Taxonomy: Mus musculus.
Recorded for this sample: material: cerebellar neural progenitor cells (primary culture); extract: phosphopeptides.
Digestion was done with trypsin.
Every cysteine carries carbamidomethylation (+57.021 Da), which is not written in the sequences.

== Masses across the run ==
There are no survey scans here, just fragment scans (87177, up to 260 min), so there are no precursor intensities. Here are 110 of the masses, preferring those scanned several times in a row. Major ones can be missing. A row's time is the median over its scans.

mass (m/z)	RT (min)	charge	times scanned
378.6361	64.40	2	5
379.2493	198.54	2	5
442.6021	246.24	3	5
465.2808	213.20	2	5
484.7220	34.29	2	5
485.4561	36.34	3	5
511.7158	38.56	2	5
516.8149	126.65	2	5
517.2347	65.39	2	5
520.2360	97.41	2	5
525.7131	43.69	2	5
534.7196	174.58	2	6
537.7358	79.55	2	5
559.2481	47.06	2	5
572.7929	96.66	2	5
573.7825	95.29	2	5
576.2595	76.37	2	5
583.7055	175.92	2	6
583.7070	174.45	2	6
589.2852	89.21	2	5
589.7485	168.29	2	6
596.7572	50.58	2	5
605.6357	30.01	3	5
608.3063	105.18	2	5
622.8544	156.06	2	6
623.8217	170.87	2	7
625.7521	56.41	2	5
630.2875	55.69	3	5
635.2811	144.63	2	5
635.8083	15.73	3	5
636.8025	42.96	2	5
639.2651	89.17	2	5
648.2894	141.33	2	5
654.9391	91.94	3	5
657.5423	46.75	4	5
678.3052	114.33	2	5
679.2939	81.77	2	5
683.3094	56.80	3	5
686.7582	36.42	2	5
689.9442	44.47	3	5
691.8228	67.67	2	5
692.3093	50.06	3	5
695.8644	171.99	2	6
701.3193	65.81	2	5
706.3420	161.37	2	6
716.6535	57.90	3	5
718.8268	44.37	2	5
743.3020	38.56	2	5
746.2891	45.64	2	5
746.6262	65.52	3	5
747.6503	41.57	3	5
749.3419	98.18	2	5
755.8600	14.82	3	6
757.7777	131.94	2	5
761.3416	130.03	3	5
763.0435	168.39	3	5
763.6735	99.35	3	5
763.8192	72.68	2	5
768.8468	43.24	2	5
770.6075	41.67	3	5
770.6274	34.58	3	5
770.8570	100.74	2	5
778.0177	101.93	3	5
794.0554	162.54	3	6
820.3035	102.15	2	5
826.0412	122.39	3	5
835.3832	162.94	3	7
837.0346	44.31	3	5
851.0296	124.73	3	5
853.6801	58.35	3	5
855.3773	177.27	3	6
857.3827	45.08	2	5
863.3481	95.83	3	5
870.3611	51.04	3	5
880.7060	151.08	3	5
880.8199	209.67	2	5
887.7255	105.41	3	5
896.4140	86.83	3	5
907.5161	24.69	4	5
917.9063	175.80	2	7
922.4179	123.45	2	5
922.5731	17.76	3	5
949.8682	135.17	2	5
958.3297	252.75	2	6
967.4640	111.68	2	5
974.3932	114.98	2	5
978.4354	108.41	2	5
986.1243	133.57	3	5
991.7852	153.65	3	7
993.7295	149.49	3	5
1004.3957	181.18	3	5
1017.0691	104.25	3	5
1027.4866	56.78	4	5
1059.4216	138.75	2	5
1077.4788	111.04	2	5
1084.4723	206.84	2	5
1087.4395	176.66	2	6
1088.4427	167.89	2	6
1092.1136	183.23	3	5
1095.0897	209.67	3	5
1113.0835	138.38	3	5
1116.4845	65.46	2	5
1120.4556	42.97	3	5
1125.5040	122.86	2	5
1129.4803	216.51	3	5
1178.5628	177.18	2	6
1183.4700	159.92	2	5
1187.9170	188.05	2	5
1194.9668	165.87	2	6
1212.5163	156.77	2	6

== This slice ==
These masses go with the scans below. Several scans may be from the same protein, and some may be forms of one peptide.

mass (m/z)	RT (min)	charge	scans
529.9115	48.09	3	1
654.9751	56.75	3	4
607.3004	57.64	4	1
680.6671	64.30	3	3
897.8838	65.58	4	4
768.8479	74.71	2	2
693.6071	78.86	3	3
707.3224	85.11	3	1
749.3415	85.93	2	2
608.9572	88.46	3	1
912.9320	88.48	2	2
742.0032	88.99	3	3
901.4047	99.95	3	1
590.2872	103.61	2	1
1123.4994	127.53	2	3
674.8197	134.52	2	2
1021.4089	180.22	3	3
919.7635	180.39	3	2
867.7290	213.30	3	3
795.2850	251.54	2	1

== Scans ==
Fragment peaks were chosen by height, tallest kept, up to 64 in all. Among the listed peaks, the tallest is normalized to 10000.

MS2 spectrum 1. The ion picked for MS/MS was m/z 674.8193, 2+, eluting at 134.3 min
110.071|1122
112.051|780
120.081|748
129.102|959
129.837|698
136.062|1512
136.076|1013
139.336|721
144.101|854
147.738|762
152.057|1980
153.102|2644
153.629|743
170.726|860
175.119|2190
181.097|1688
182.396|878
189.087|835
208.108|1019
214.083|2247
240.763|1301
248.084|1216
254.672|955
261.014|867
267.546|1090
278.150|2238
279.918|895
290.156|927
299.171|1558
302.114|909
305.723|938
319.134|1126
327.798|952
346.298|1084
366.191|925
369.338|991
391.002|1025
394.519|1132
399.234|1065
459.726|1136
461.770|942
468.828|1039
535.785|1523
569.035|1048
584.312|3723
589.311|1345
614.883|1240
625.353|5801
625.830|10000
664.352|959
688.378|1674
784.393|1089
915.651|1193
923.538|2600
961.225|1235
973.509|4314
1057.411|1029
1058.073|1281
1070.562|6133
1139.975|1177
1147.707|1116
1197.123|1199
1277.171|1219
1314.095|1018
Possible sequences:
1) T[Phospho]PPGEVVWVER: firm
Source protein: Predicted gene, 51400 (Fkbp2, A0A494BAX7)
Interpreted peaks:
y1+: 175.119
y4+: 589.311
y5+: 688.378
y8+: 973.509
y9+: 1070.562
y9++: 535.785
y10++: 584.312
b2-H3PO4+: 181.097
b3-H3PO4+: 278.150
parent-H3PO4++: 625.830

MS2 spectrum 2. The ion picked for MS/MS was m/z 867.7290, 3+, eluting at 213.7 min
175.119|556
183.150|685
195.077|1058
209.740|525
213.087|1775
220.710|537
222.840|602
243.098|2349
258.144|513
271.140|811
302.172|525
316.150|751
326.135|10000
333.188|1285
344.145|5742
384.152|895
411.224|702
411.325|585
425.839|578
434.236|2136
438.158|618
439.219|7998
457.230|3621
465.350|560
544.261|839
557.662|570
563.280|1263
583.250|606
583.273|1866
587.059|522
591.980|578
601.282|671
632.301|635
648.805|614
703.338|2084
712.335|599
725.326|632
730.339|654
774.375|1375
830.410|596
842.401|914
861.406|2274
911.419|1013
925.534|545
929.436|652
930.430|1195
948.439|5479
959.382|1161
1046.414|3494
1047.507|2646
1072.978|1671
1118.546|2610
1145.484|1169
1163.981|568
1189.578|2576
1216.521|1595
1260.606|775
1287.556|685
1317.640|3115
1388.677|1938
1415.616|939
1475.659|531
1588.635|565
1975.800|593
Possible sequences:
1) [Acetyl]-AETLSGLGDASAAGAAAVSSAAS[Phospho]ETGTR: firm
Source protein: Scaffold attachment factor B1 (Safb, D3YXK2)
Interpreted peaks:
y1+: 175.119
y3+: 333.188
y4+: 434.236
y5+: 563.280
y9+: 959.382
y10+: 1046.414
y11+: 1145.484
y12+: 1216.521
y13+: 1287.556
y15+: 1415.616
y24++: 1072.978
b2+: 243.098
b3+: 344.145
b4+: 457.230
b5+: 544.261
b6+: 601.282
y6-H3PO4+: 632.301
y7-H3PO4+: 703.338
y8-H3PO4+: 774.375
y9-H3PO4+: 861.406
y10-H3PO4+: 948.439
y11-H3PO4+: 1047.507
y12-H3PO4+: 1118.546
y13-H3PO4+: 1189.578
y15-H3PO4+: 1317.640
y16-H3PO4+: 1388.677
b3-H2O+: 326.135
b4-H2O+: 439.219
b6-H2O+: 583.273
a3+: 316.150
LSG internal: 258.144
AAGA internal: 271.140
TLS internal: 302.172

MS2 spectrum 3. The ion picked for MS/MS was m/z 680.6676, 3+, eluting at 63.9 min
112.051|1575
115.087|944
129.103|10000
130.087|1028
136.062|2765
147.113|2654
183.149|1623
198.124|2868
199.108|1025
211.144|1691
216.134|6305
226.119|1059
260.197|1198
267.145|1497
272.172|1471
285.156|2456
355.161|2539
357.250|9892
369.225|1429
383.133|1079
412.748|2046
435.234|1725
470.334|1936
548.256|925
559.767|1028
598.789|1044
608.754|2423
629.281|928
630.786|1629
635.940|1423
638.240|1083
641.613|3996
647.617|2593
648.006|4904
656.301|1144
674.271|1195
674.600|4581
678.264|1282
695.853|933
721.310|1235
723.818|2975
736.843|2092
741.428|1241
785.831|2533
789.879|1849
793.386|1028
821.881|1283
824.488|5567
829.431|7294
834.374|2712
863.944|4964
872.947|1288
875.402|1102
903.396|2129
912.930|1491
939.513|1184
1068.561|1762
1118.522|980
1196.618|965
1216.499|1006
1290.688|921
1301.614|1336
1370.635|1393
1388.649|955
Possible sequences:
1) SKS[Phospho]PGLGHQEDPQEIPLK: firm
Source protein: Sal-like protein 3 (Sall3, Q62255)
Interpreted peaks:
y1+: 147.113
y2+: 260.197
y3+: 357.250
y4+: 470.334
y7+: 824.488
y7++: 412.748
y8+: 939.513
y9+: 1068.561
y10+: 1196.618
y12++: 695.853
y15++: 829.431
y16++: 912.930
b2+: 216.134
b3+: 383.133
b11+: 1216.499
b11++: 608.754
b13++: 721.310
b14++: 785.831
y1-H2O+: 129.103
y1-NH3+: 130.087
y16-H3PO4++: 863.944
b2-H2O+: 198.124
b2-NH3+: 199.108
b3-H3PO4+: 285.156
b11-H3PO4+: 1118.522
b11-H3PO4++: 559.767
b14-H3PO4++: 736.843
b15-H3PO4++: 793.386
parent-H3PO4+++: 648.006
IP-CO internal: 183.149
IP internal: 211.144
PQ internal: 226.119
PQE internal: 355.161

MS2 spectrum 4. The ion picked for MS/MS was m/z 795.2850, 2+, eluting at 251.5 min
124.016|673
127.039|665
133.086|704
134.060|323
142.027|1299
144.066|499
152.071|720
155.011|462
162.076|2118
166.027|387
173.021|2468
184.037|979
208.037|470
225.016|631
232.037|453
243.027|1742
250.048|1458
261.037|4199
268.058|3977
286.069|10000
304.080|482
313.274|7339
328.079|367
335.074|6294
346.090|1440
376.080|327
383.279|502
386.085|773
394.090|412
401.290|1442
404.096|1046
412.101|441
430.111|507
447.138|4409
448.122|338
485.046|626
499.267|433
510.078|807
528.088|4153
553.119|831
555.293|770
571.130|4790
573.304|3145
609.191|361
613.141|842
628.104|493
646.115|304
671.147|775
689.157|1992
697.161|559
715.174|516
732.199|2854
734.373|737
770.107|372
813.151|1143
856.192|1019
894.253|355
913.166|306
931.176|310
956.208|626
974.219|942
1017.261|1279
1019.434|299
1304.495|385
Possible sequences:
1) QM[Oxidation]NDEKT[Phospho]AADY[Phospho]K: tentative
Source protein: Ubiquitin-like protein NEDD8 (Nedd8, P29595), if the peptide is right
Interpreted peaks: none made

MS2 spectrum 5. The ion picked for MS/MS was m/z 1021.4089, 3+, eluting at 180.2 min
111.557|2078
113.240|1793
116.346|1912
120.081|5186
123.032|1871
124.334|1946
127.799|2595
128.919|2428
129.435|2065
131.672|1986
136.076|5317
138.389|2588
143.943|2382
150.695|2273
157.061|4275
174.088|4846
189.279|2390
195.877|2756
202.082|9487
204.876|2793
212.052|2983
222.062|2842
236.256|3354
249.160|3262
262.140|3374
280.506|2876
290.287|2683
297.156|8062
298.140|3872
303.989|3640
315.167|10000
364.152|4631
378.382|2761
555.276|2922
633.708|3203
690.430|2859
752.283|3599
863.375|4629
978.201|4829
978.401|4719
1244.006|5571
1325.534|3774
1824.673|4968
Possible sequences:
1) NSLYSTDFIVFNDNDGS[Phospho]DDENDDKDK: good
Source protein: Zinc finger protein 292 (Zfp292, Q9Z2U2)
Interpreted peaks:
y2+: 262.140
y7+: 863.375
y8+: 978.401
b2+: 202.082
b3+: 315.167
y16-H3PO4+: 1824.673
y22-H3PO4++: 1244.006
y23-H3PO4++: 1325.534
b3-H2O+: 297.156
b3-NH3+: 298.140
a2+: 174.088
TDF internal: 364.152
Imm-F: 120.081
Imm-Y: 136.076

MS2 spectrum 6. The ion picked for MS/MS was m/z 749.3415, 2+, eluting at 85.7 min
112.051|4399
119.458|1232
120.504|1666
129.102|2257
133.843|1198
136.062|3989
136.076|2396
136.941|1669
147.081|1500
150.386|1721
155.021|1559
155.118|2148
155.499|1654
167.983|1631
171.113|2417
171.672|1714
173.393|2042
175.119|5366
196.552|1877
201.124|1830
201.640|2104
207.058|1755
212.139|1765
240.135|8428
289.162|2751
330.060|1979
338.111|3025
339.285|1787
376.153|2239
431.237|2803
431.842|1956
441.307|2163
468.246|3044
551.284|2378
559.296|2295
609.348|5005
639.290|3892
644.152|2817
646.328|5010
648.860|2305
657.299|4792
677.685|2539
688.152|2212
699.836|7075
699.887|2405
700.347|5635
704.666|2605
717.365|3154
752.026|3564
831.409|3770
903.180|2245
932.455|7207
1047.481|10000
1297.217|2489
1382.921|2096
Possible sequences:
1) S[Phospho]LGLDTNASQAAGGR: firm
Source protein: Raftlin-2 (Rftn2, Q8CHX7)
Interpreted peaks:
y1+: 175.119
y3+: 289.162
y5+: 431.237
y6+: 559.296
y7+: 646.328
y8+: 717.365
y9+: 831.409
y10+: 932.455
y11+: 1047.481
b3+: 338.111
b3-H3PO4+: 240.135
b5-H3PO4+: 468.246
parent-H3PO4++: 700.347

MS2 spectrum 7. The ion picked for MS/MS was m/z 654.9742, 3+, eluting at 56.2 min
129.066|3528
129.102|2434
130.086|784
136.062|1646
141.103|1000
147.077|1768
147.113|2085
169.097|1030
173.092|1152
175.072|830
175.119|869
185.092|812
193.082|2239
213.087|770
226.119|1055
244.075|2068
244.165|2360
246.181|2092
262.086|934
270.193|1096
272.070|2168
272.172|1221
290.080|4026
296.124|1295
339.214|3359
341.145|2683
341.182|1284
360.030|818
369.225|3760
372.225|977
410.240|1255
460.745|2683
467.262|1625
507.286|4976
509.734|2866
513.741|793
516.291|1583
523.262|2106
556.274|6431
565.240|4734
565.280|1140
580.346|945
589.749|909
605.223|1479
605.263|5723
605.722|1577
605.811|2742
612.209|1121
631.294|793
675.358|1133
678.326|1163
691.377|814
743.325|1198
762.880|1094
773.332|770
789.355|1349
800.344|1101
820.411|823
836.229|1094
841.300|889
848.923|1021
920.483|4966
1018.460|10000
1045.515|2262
Possible sequences:
1) APTAALS[Phospho]PEPQDSKEDVK: good
Source protein: Scaffold attachment factor B1 (Safb, D3YXK2) (or a close relative)
Interpreted peaks:
y1+: 147.113
y2+: 246.181
y7+: 820.411
y9+: 1045.515
y9++: 523.262
y17+++: 631.294
b2+: 169.097
b4+: 341.182
b8+: 789.355
y1-H2O+: 129.102
y1-NH3+: 130.086
y14-H3PO4++: 762.880
y16-H3PO4++: 848.923
b8-H3PO4+: 691.377
a2+: 141.103

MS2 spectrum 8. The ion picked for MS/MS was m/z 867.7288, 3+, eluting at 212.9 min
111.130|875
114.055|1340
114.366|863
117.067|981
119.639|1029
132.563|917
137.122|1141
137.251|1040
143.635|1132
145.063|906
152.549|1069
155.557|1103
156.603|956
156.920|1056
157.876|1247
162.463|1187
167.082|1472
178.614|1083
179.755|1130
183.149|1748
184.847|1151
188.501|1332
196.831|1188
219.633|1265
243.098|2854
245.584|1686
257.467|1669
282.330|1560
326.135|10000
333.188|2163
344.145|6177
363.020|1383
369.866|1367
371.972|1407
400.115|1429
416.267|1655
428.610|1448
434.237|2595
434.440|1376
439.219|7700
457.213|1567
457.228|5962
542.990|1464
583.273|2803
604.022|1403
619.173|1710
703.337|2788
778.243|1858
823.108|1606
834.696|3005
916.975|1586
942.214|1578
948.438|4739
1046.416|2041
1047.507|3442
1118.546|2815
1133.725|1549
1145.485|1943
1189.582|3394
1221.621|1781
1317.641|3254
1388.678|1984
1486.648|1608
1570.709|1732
Same precursor as scan 2. The peaks in common include scan 2's b2+, b3+, b4+, y3+, y4+, y10+ and y11+.
Possible sequences:
1) [Acetyl]-AETLSGLGDASAAGAAAVSSAAS[Phospho]ETGTR: good
Source protein: Scaffold attachment factor B1 (Safb, D3YXK2)
Interpreted peaks:
y3+: 333.188
y4+: 434.237
y10+: 1046.416
y11+: 1145.485
y16+: 1486.648
b1+: 114.055
b2+: 243.098
b3+: 344.145
b4+: 457.228
y7-H3PO4+: 703.337
y10-H3PO4+: 948.438
y11-H3PO4+: 1047.507
y12-H3PO4+: 1118.546
y13-H3PO4+: 1189.582
y15-H3PO4+: 1317.641
y16-H3PO4+: 1388.678
b3-H2O+: 326.135
b4-H2O+: 439.219
b6-H2O+: 583.273
SG-CO internal: 117.067
SG internal: 145.063

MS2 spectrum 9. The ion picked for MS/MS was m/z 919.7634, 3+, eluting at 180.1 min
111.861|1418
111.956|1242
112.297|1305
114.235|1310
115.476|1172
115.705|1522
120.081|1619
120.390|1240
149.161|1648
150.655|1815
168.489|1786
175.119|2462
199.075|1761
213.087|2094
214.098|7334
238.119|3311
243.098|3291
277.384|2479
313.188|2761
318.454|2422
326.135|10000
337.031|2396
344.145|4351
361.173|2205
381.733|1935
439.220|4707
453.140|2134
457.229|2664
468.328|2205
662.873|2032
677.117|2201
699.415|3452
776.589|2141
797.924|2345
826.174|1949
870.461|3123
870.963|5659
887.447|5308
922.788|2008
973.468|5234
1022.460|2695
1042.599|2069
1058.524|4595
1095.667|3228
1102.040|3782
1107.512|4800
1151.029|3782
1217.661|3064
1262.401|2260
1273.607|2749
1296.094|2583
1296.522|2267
Possible sequences:
1) [Acetyl]-AETLSGLGDASAAGAAAVSSAAS[Phospho]ETGTRR: tentative
2) [Acetyl]-AETLSGLGDASAAGAAAVSSAASET[Phospho]GTRR: speculative
3) [Acetyl]-AETLSGLGDASAAGAAAVSSAASETGT[Phospho]RR: speculative
Localization is not certain.
Source protein: Scaffold attachment factor B1 (Safb, D3YXK2)
Interpreted peaks for the leading candidate:
y1+: 175.119
y22++: 1022.460
y24++: 1107.512
y25++: 1151.029
b2+: 243.098
b3+: 344.145
b4+: 457.229
y20-H3PO4++: 887.447
y22-H3PO4++: 973.468
y24-H3PO4++: 1058.524
y25-H3PO4++: 1102.040
b3-H2O+: 326.135
b4-H2O+: 439.220
AAAV internal: 313.188

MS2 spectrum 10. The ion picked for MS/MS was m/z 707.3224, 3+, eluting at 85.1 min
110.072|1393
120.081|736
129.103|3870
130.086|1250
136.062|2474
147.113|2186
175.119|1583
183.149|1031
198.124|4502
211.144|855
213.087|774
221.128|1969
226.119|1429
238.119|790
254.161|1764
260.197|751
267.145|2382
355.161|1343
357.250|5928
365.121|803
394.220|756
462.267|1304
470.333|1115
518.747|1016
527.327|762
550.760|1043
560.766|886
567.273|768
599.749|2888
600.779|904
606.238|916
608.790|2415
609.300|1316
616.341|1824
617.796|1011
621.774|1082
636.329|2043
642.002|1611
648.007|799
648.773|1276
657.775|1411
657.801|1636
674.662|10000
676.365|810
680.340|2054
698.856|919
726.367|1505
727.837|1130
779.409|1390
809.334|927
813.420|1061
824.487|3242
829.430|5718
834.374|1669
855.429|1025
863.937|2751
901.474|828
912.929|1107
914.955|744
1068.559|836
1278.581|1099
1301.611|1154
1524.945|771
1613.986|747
Against scan 3, the neutral mass is about 79.96 Da heavier. Recurring here: that scan's y1+, y2+, y3+, y4+, y7+, y9+, y15++ and y16++.
Possible sequences:
1) S[Phospho]KS[Phospho]PGLGHQEDPQEIPLK: good
Source protein: Sal-like protein 3 (Sall3, Q62255)
Interpreted peaks:
y1+: 147.113
y2+: 260.197
y3+: 357.250
y4+: 470.333
y7+: 824.487
y9+: 1068.559
y15++: 829.430
y16++: 912.929
y1-H2O+: 129.103
y1-NH3+: 130.086
y16-H3PO4++: 863.937
b2-H3PO4+: 198.124
b3-H3PO4+: 365.121
b11-H3PO4++: 599.749
parent-H3PO4+++: 674.662
IP-CO internal: 183.149
IP internal: 211.144
DP internal: 213.087
PQ internal: 226.119
PQE internal: 355.161
Imm-H: 110.072

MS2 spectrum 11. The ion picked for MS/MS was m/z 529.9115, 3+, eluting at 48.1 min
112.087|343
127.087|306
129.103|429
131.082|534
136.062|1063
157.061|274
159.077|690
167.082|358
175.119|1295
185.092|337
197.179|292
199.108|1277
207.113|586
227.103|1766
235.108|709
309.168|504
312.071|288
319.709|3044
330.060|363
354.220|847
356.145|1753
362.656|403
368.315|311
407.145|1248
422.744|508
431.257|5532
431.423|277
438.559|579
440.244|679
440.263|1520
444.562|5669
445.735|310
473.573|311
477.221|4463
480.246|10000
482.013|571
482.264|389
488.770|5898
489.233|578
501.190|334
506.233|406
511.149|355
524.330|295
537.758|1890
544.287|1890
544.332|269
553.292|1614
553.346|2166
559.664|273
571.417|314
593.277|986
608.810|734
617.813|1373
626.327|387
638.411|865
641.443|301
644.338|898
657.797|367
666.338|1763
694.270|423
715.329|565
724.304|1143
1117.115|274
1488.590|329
Possible sequences:
1) ASPEEPGDS[Phospho]PPLRR: firm
Source protein: Sterol regulatory element-binding protein cleavage-activating protein (Scap, Q6GQT6)
Interpreted peaks:
y1+: 175.119
y5+: 638.411
y5++: 319.709
y8++: 489.233
y9++: 537.758
y12++: 715.329
y12+++: 477.221
y13+++: 506.233
b2+: 159.077
y4-NH3+: 524.330
y6-H3PO4++: 354.220
y8-H3PO4++: 440.244
y9-H3PO4++: 488.770
y10-H3PO4++: 553.292
y10-H2O++: 593.277
y11-H3PO4++: 617.813
y11-H2O++: 657.797
y12-H3PO4++: 666.338
a2+: 131.082
PEE internal: 356.145
Imm-R-NH3: 112.087

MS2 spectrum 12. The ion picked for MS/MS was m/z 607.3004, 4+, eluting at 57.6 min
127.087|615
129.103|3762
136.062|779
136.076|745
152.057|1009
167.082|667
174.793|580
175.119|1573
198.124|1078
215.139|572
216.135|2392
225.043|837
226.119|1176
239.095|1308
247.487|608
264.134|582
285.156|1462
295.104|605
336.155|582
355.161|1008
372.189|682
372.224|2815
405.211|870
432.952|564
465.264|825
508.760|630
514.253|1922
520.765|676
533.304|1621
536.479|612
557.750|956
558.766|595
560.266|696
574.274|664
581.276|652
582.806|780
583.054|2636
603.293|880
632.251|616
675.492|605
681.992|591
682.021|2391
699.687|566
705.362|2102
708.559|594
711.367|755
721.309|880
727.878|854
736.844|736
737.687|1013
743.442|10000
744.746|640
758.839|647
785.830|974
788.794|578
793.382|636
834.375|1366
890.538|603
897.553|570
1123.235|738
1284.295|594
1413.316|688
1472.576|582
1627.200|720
Relative to scan 3, the neutral mass is about 386.19 Da heavier. The peaks in common include that scan's b2+, b13++ and b14++. Moved by the same mass: scan 3's y1+ to 533.304 (y4+ here), y3+ to 743.442 (y6+ here).
Possible sequences:
1) SKS[Phospho]PGLGHQEDPQEIPLKTER: good
Source protein: Sal-like protein 3 (Sall3, Q62255)
Interpreted peaks:
y1+: 175.119
y3+: 405.211
y4+: 533.304
y6+: 743.442
y6++: 372.224
y12++: 727.878
y18+++: 682.021
y19+++: 737.687
b2+: 216.135
b13++: 721.309
b14++: 785.830
b2-H2O+: 198.124
b3-H3PO4+: 285.156
b14-H3PO4++: 736.844
b15-H3PO4++: 793.382
parent-H3PO4++++: 582.806
PQ internal: 226.119
PQE internal: 355.161

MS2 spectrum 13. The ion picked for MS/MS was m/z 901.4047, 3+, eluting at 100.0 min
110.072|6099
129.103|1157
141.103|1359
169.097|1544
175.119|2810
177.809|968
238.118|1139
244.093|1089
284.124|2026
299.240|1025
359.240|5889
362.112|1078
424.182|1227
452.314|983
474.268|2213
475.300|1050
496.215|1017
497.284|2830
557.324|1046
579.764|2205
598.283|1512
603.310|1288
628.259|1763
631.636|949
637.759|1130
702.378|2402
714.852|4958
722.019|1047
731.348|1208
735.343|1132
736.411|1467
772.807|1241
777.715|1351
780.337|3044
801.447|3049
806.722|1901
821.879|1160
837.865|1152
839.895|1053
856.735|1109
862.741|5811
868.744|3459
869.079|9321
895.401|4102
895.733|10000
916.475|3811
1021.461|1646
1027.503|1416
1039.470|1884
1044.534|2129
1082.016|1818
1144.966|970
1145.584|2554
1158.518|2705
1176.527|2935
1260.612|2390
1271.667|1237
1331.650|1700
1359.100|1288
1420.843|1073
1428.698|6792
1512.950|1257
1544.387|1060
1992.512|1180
Possible sequences:
1) EGSVS[Phospho]PKEDGAHPADTQDVVEDALR: fair
2) EGS[Phospho]VSPKEDGAHPADTQDVVEDALR: speculative
Localization is not certain.
Source protein: Thioredoxin-related transmembrane protein 4 (Tmx4, Q8C0L0)
Interpreted peaks for the leading candidate:
y1+: 175.119
y3+: 359.240
y4+: 474.268
y5+: 603.310
y6+: 702.378
y7+: 801.447
y8+: 916.475
y9+: 1044.534
y10+: 1145.584
y11+: 1260.612
y12+: 1331.650
y13+: 1428.698
y13++: 714.852
y20++: 1082.016
b12++: 637.759
y9-NH3+: 1027.503
b11-H3PO4+: 1039.470
b12-H3PO4+: 1176.527
parent-H3PO4+++: 868.744
parent-H2O+++: 895.401
parent-NH3+++: 895.733
PA-CO internal: 141.103
PA internal: 169.097
QD internal: 244.093
PAD internal: 284.124
PKEDGA internal: 598.283
PADTQD internal: 628.259
Imm-H: 110.072
parent-H3PO4+++ 13C: 869.079

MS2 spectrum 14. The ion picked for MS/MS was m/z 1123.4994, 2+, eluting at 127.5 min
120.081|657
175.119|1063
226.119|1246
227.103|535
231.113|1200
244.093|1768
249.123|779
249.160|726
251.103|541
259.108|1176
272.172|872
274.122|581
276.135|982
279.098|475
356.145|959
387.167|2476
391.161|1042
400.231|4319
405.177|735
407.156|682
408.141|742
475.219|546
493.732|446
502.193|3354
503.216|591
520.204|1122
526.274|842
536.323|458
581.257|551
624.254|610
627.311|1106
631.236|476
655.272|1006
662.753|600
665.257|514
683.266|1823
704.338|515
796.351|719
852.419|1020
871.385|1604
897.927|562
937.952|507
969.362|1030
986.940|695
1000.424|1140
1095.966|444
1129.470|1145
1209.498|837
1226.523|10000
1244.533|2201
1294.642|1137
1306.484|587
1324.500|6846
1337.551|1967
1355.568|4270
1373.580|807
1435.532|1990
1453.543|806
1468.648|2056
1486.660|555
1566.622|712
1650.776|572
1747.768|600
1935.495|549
Possible sequences:
1) LCPQPEEPYLS[Phospho]PQPEEPR: good
Source protein: Histone-lysine N-methyltransferase 2D (Kmt2d, Q6PDK2)
Interpreted peaks:
y1+: 175.119
y2+: 272.172
y5+: 627.311
y7+: 852.419
y14+: 1747.768
y16++: 986.940
b2+: 274.122
y11-H3PO4+: 1294.642
y16-H3PO4++: 937.952

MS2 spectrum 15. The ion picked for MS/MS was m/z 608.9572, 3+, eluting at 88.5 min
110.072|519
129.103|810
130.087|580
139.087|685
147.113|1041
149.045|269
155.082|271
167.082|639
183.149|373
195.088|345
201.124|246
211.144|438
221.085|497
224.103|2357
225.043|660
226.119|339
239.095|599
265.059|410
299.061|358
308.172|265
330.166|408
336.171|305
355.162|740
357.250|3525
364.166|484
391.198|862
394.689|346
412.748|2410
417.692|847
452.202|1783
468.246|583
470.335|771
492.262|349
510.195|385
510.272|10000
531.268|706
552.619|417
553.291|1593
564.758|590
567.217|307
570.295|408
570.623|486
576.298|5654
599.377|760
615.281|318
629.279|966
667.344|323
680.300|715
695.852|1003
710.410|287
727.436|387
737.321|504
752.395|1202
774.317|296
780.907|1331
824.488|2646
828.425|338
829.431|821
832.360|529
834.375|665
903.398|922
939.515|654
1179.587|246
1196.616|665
Against scan 3, the neutral mass is about 215.13 Da lighter. Shared peaks include scan 3's y3+, y4+, y7+, y7++, y8+, y10+, y12++ and y15++.
Possible sequences:
1) S[Phospho]PGLGHQEDPQEIPLK: firm
Source protein: Sal-like protein 3 (Sall3, Q62255)
Interpreted peaks:
y1+: 147.113
y3+: 357.250
y4+: 470.335
y5+: 599.377
y6+: 727.436
y7+: 824.488
y7++: 412.748
y8+: 939.515
y10+: 1196.616
y11++: 667.344
y12++: 695.852
y13++: 752.395
y14++: 780.907
y15++: 829.431
y15+++: 553.291
b2+: 265.059
y1-H2O+: 129.103
y1-NH3+: 130.087
y6-NH3+: 710.410
y10-NH3+: 1179.587
b2-H3PO4+: 167.082
b3-H3PO4+: 224.103
b6-H3PO4+: 531.268
b7-H3PO4++: 330.166
b8-H3PO4++: 394.689
b9-H3PO4+: 903.398
b9-H3PO4++: 452.202
b11-H3PO4++: 564.758
b12-H3PO4++: 629.279
parent-H3PO4+++: 576.298
PG internal: 155.082
IP-CO internal: 183.149
GH internal: 195.088
IP internal: 211.144
PQ internal: 226.119
LGH internal: 308.172
PQE internal: 355.162
PQEI internal: 468.246
HQED internal: 510.195
Imm-H: 110.072

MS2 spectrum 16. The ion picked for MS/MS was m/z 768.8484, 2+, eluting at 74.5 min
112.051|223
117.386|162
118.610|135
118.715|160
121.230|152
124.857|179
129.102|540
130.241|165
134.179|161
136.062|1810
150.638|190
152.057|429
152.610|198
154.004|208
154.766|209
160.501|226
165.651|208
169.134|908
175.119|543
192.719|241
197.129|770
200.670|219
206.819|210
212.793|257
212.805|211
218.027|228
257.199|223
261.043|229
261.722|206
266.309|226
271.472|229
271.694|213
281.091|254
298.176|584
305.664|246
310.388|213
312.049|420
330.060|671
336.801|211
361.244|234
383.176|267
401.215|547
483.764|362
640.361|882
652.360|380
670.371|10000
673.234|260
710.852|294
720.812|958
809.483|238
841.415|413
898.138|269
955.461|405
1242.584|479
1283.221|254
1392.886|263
Possible sequences:
1) PVTWNS[Phospho]AAQTPER: fair
2) PVTWNSAAQT[Phospho]PER: speculative
Localization is not certain.
Source protein: Raftlin-2 (Rftn2, Q8CHX7)
Interpreted peaks for the leading candidate:
y1+: 175.119
y3+: 401.215
b2+: 197.129
b3+: 298.176
y8-H3PO4+: 841.415
y9-H3PO4+: 955.461
y11-H3PO4+: 1242.584
a2+: 169.134

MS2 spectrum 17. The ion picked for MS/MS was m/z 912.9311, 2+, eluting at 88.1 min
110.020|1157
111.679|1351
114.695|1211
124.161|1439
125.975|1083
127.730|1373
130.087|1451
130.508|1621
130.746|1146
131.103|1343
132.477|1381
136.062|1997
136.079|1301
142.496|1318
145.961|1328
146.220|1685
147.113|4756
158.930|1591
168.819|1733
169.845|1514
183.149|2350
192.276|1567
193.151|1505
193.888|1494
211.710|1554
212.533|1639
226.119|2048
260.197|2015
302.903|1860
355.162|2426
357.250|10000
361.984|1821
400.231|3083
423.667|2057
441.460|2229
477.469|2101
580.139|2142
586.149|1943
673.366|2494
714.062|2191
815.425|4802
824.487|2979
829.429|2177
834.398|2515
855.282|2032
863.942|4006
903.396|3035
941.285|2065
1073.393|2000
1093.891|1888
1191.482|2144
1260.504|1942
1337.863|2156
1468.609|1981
The same neutral mass as scan 15, in a different charge state and at about the same time. Shared peaks include scan 15's y1+, y3+, y7+ and y15++.
Possible sequences:
1) S[Phospho]PGLGHQEDPQEIPLK: good
Source protein: Sal-like protein 3 (Sall3, Q62255)
Interpreted peaks:
y1+: 147.113
y2+: 260.197
y3+: 357.250
y7+: 824.487
y15++: 829.429
b13+: 1468.609
y1-NH3+: 130.087
b9-H3PO4+: 903.396
parent-H3PO4++: 863.942
PQE internal: 355.162

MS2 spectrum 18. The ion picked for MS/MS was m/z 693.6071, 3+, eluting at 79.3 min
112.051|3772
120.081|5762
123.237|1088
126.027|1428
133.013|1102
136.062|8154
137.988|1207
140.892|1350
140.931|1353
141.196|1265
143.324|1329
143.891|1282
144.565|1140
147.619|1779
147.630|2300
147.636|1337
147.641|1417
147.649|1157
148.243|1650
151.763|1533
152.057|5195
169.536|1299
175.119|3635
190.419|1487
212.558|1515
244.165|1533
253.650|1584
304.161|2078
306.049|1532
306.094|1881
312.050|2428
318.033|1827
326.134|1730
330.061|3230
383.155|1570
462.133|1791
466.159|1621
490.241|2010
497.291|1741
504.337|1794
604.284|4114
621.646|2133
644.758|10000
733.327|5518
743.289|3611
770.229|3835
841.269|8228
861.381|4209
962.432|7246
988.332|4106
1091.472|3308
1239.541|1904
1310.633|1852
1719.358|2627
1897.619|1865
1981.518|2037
Possible sequences:
1) RDS[Phospho]CGGGAFETQENWER: firm
Source protein: Sterol regulatory element-binding protein cleavage-activating protein (Scap, Q6GQT6)
Interpreted peaks:
y1+: 175.119
y2+: 304.161
y3+: 490.241
y4+: 604.284
y5+: 733.327
y6+: 861.381
y7+: 962.432
y8+: 1091.472
b7+: 770.229
b8+: 841.269
b9+: 988.332
b8-H3PO4+: 743.289
Imm-F: 120.081

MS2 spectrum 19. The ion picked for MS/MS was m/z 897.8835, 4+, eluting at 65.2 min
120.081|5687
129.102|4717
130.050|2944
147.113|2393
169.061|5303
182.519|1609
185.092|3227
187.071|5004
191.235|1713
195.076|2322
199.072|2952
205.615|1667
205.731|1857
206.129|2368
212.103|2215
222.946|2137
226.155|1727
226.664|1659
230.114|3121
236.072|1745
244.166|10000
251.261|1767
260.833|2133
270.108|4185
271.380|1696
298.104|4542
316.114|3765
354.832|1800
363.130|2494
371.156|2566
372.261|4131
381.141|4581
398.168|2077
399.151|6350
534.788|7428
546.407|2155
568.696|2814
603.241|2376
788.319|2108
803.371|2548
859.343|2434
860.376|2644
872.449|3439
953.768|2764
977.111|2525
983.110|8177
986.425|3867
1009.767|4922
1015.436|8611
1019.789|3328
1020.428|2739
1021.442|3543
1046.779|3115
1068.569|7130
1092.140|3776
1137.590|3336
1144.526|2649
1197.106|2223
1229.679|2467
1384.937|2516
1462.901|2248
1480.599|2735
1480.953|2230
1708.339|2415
Possible sequences:
1) EGETQSGTFEHESQSDFQNSQS[Phospho]PVQEQDKPK: fair
2) EGETQSGTFEHESQSDFQNS[Phospho]QSPVQEQDKPK: speculative
Localization is not certain.
Source protein: RNA binding motif protein 6 (Rbm6, S4R1W5)
Interpreted peaks for the leading candidate:
y1+: 147.113
y2+: 244.166
y3+: 372.261
y7+: 872.449
y9+: 1068.569
y9++: 534.788
y17++: 1021.442
y25+++: 986.425
y26+++: 1015.436
b2+: 187.071
b3+: 316.114
y1-H2O+: 129.102
y2-H2O+: 226.155
y10-H3PO4+: 1137.590
y20-H3PO4++: 1144.526
b2-H2O+: 169.061
b3-H2O+: 298.104
b4-H2O+: 399.151
TQ-H2O internal: 212.103
TQ internal: 230.114
Imm-F: 120.081

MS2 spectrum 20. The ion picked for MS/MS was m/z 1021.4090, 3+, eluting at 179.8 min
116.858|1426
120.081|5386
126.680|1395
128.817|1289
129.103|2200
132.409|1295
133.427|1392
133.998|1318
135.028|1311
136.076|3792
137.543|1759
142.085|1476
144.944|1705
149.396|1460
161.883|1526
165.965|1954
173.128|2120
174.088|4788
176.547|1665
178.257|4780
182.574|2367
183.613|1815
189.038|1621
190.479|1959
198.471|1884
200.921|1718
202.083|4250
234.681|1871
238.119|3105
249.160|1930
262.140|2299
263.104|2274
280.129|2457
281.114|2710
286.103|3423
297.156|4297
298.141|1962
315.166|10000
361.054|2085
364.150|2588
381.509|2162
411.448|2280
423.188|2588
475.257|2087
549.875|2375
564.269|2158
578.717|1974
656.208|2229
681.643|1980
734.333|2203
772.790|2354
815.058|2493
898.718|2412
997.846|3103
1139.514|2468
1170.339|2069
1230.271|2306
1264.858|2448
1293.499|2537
Possible sequences:
1) NSLYSTDFIVFNDNDGS[Phospho]DDENDDKDK: tentative
2) NSLYST[Phospho]DFIVFNDNDGSDDENDDKDK: speculative
3) NSLYS[Phospho]TDFIVFNDNDGSDDENDDKDK: speculative
Localization is not certain.
Source protein: Zinc finger protein 292 (Zfp292, Q9Z2U2), if the peptide is right
Interpreted peaks for the leading candidate:
y2+: 262.140
y6+: 734.333
b2+: 202.083
b3+: 315.166
y1-H2O+: 129.103
y7-H2O++: 423.188
b3-H2O+: 297.156
b3-NH3+: 298.141
a2+: 174.088
TDF internal: 364.150
DFIV internal: 475.257
Imm-F: 120.081
Imm-Y: 136.076

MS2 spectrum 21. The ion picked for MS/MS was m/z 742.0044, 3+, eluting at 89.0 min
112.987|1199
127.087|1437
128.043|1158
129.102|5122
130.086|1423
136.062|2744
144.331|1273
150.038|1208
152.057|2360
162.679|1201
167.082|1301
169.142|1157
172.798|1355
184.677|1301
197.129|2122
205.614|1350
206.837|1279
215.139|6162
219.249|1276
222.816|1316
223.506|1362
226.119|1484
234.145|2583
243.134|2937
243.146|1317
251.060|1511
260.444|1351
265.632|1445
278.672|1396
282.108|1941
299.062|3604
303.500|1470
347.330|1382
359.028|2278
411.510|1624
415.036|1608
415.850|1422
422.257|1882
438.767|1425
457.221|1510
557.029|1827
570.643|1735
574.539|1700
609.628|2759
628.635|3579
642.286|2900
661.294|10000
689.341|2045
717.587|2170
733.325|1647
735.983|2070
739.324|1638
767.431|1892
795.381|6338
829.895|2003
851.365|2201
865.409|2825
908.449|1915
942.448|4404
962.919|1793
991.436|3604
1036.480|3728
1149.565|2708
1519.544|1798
Possible sequences:
1) LEGPAS[Phospho]PDVELGKEETEESK: firm
Source protein: Histone-lysine N-methyltransferase 2D (Kmt2d, Q6PDK2)
Interpreted peaks:
y2+: 234.145
y7+: 851.365
y9+: 1036.480
y10+: 1149.565
y12++: 689.341
y14++: 795.381
y17++: 962.919
y17+++: 642.286
y18++: 991.436
y18+++: 661.294
b2+: 243.134
y1-H2O+: 129.102
y1-NH3+: 130.086
y15-H3PO4++: 829.895
y16-H3PO4++: 865.409
y18-H3PO4++: 942.448
a2+: 215.139
GPA internal: 226.119

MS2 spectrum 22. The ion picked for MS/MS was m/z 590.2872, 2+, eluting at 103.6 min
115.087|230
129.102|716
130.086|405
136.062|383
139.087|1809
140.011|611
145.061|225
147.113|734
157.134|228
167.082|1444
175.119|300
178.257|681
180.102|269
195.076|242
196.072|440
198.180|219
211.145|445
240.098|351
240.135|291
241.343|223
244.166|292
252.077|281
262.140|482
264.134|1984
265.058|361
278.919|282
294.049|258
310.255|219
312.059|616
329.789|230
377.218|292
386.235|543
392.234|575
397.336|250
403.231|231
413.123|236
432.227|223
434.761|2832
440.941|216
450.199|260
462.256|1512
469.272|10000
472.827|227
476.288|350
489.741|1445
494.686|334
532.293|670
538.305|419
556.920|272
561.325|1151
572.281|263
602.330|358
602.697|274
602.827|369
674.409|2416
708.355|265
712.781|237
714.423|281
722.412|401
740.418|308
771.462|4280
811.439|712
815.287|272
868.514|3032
Possible sequences:
1) GSS[Phospho]PPIVSLDK: firm
Source protein: Sal-like protein 3 (Sall3, Q62255)
Interpreted peaks:
y1+: 147.113
y2+: 262.140
y4+: 462.256
y5+: 561.325
y6+: 674.409
y7+: 771.462
y7++: 386.235
y8+: 868.514
y8++: 434.761
b2+: 145.061
b3+: 312.059
y1-H2O+: 129.102
y1-NH3+: 130.086
y9-H3PO4++: 469.272
b3-H2O+: 294.049
PI internal: 211.145
S[Phospho]P internal: 265.058

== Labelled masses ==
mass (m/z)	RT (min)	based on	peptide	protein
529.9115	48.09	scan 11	ASPEEPGDS[Phospho]PPLRR	Scap
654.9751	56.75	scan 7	APTAALS[Phospho]PEPQDSKEDVK	Safb (or a close relative)
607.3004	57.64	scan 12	SKS[Phospho]PGLGHQEDPQEIPLKTER	Sall3
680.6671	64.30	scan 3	SKS[Phospho]PGLGHQEDPQEIPLK	Sall3
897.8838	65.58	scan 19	EGETQSGTFEHESQSDFQNSQS[Phospho]PVQEQDKPK (site uncertain)	Rbm6
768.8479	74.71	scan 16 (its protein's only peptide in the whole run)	PVTWNS[Phospho]AAQTPER (site uncertain)	Rftn2 (rests on one peptide)
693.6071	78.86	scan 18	RDS[Phospho]CGGGAFETQENWER	Scap
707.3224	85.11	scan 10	S[Phospho]KS[Phospho]PGLGHQEDPQEIPLK	Sall3
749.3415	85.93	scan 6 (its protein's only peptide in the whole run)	S[Phospho]LGLDTNASQAAGGR	Rftn2 (rests on one peptide)
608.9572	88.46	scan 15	S[Phospho]PGLGHQEDPQEIPLK	Sall3
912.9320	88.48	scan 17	S[Phospho]PGLGHQEDPQEIPLK	Sall3
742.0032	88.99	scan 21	LEGPAS[Phospho]PDVELGKEETEESK	Kmt2d
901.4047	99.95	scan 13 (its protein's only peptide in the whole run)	EGSVS[Phospho]PKEDGAHPADTQDVVEDALR (site uncertain)	Tmx4 (rests on one peptide)
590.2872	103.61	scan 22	GSS[Phospho]PPIVSLDK	Sall3
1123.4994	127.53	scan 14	LCPQPEEPYLS[Phospho]PQPEEPR	Kmt2d
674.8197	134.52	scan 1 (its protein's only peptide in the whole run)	T[Phospho]PPGEVVWVER	Fkbp2 (rests on one peptide)
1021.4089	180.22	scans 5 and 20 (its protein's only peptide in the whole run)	NSLYSTDFIVFNDNDGS[Phospho]DDENDDKDK	Zfp292 (rests on one peptide)
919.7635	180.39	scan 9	[Acetyl]-AETLSGLGDASAAGAAAVSSAAS[Phospho]ETGTRR (site uncertain)	Safb
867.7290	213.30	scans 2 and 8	[Acetyl]-AETLSGLGDASAAGAAAVSSAAS[Phospho]ETGTR	Safb
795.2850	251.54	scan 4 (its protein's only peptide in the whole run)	QM[Oxidation]NDEKT[Phospho]AADY[Phospho]K (uncertain)	Nedd8, if the peptide is right (rests on one peptide)

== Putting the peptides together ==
- Scans 2, 7, 8 and 9: 3 peptides of Scaffold attachment factor B1 (Safb, D3YXK2). These scans cover residues 2-30 and 360-377 of its 937 residues. 1 of the peptides could also come from a close relative.
- Scans 3, 10, 12, 15, 17 and 22: 4 peptides of Sal-like protein 3 (Sall3, Q62255). These scans cover residues 930-950 and 1286-1296 of its 1320 residues.
- Scans 6 and 16: 2 peptides of Raftlin-2 (Rftn2, Q8CHX7). These scans cover residues 399-411 and 429-443 of its 500 residues.
- Scans 11 and 18: 2 peptides of Sterol regulatory element-binding protein cleavage-activating protein (Scap, Q6GQT6). These scans cover residues 819-835 and 842-855 of its 1276 residues.
- Scans 14 and 21: 2 peptides of Histone-lysine N-methyltransferase 2D (Kmt2d, Q6PDK2). These scans cover residues 717-734 and 1622-1641 of its 5588 residues.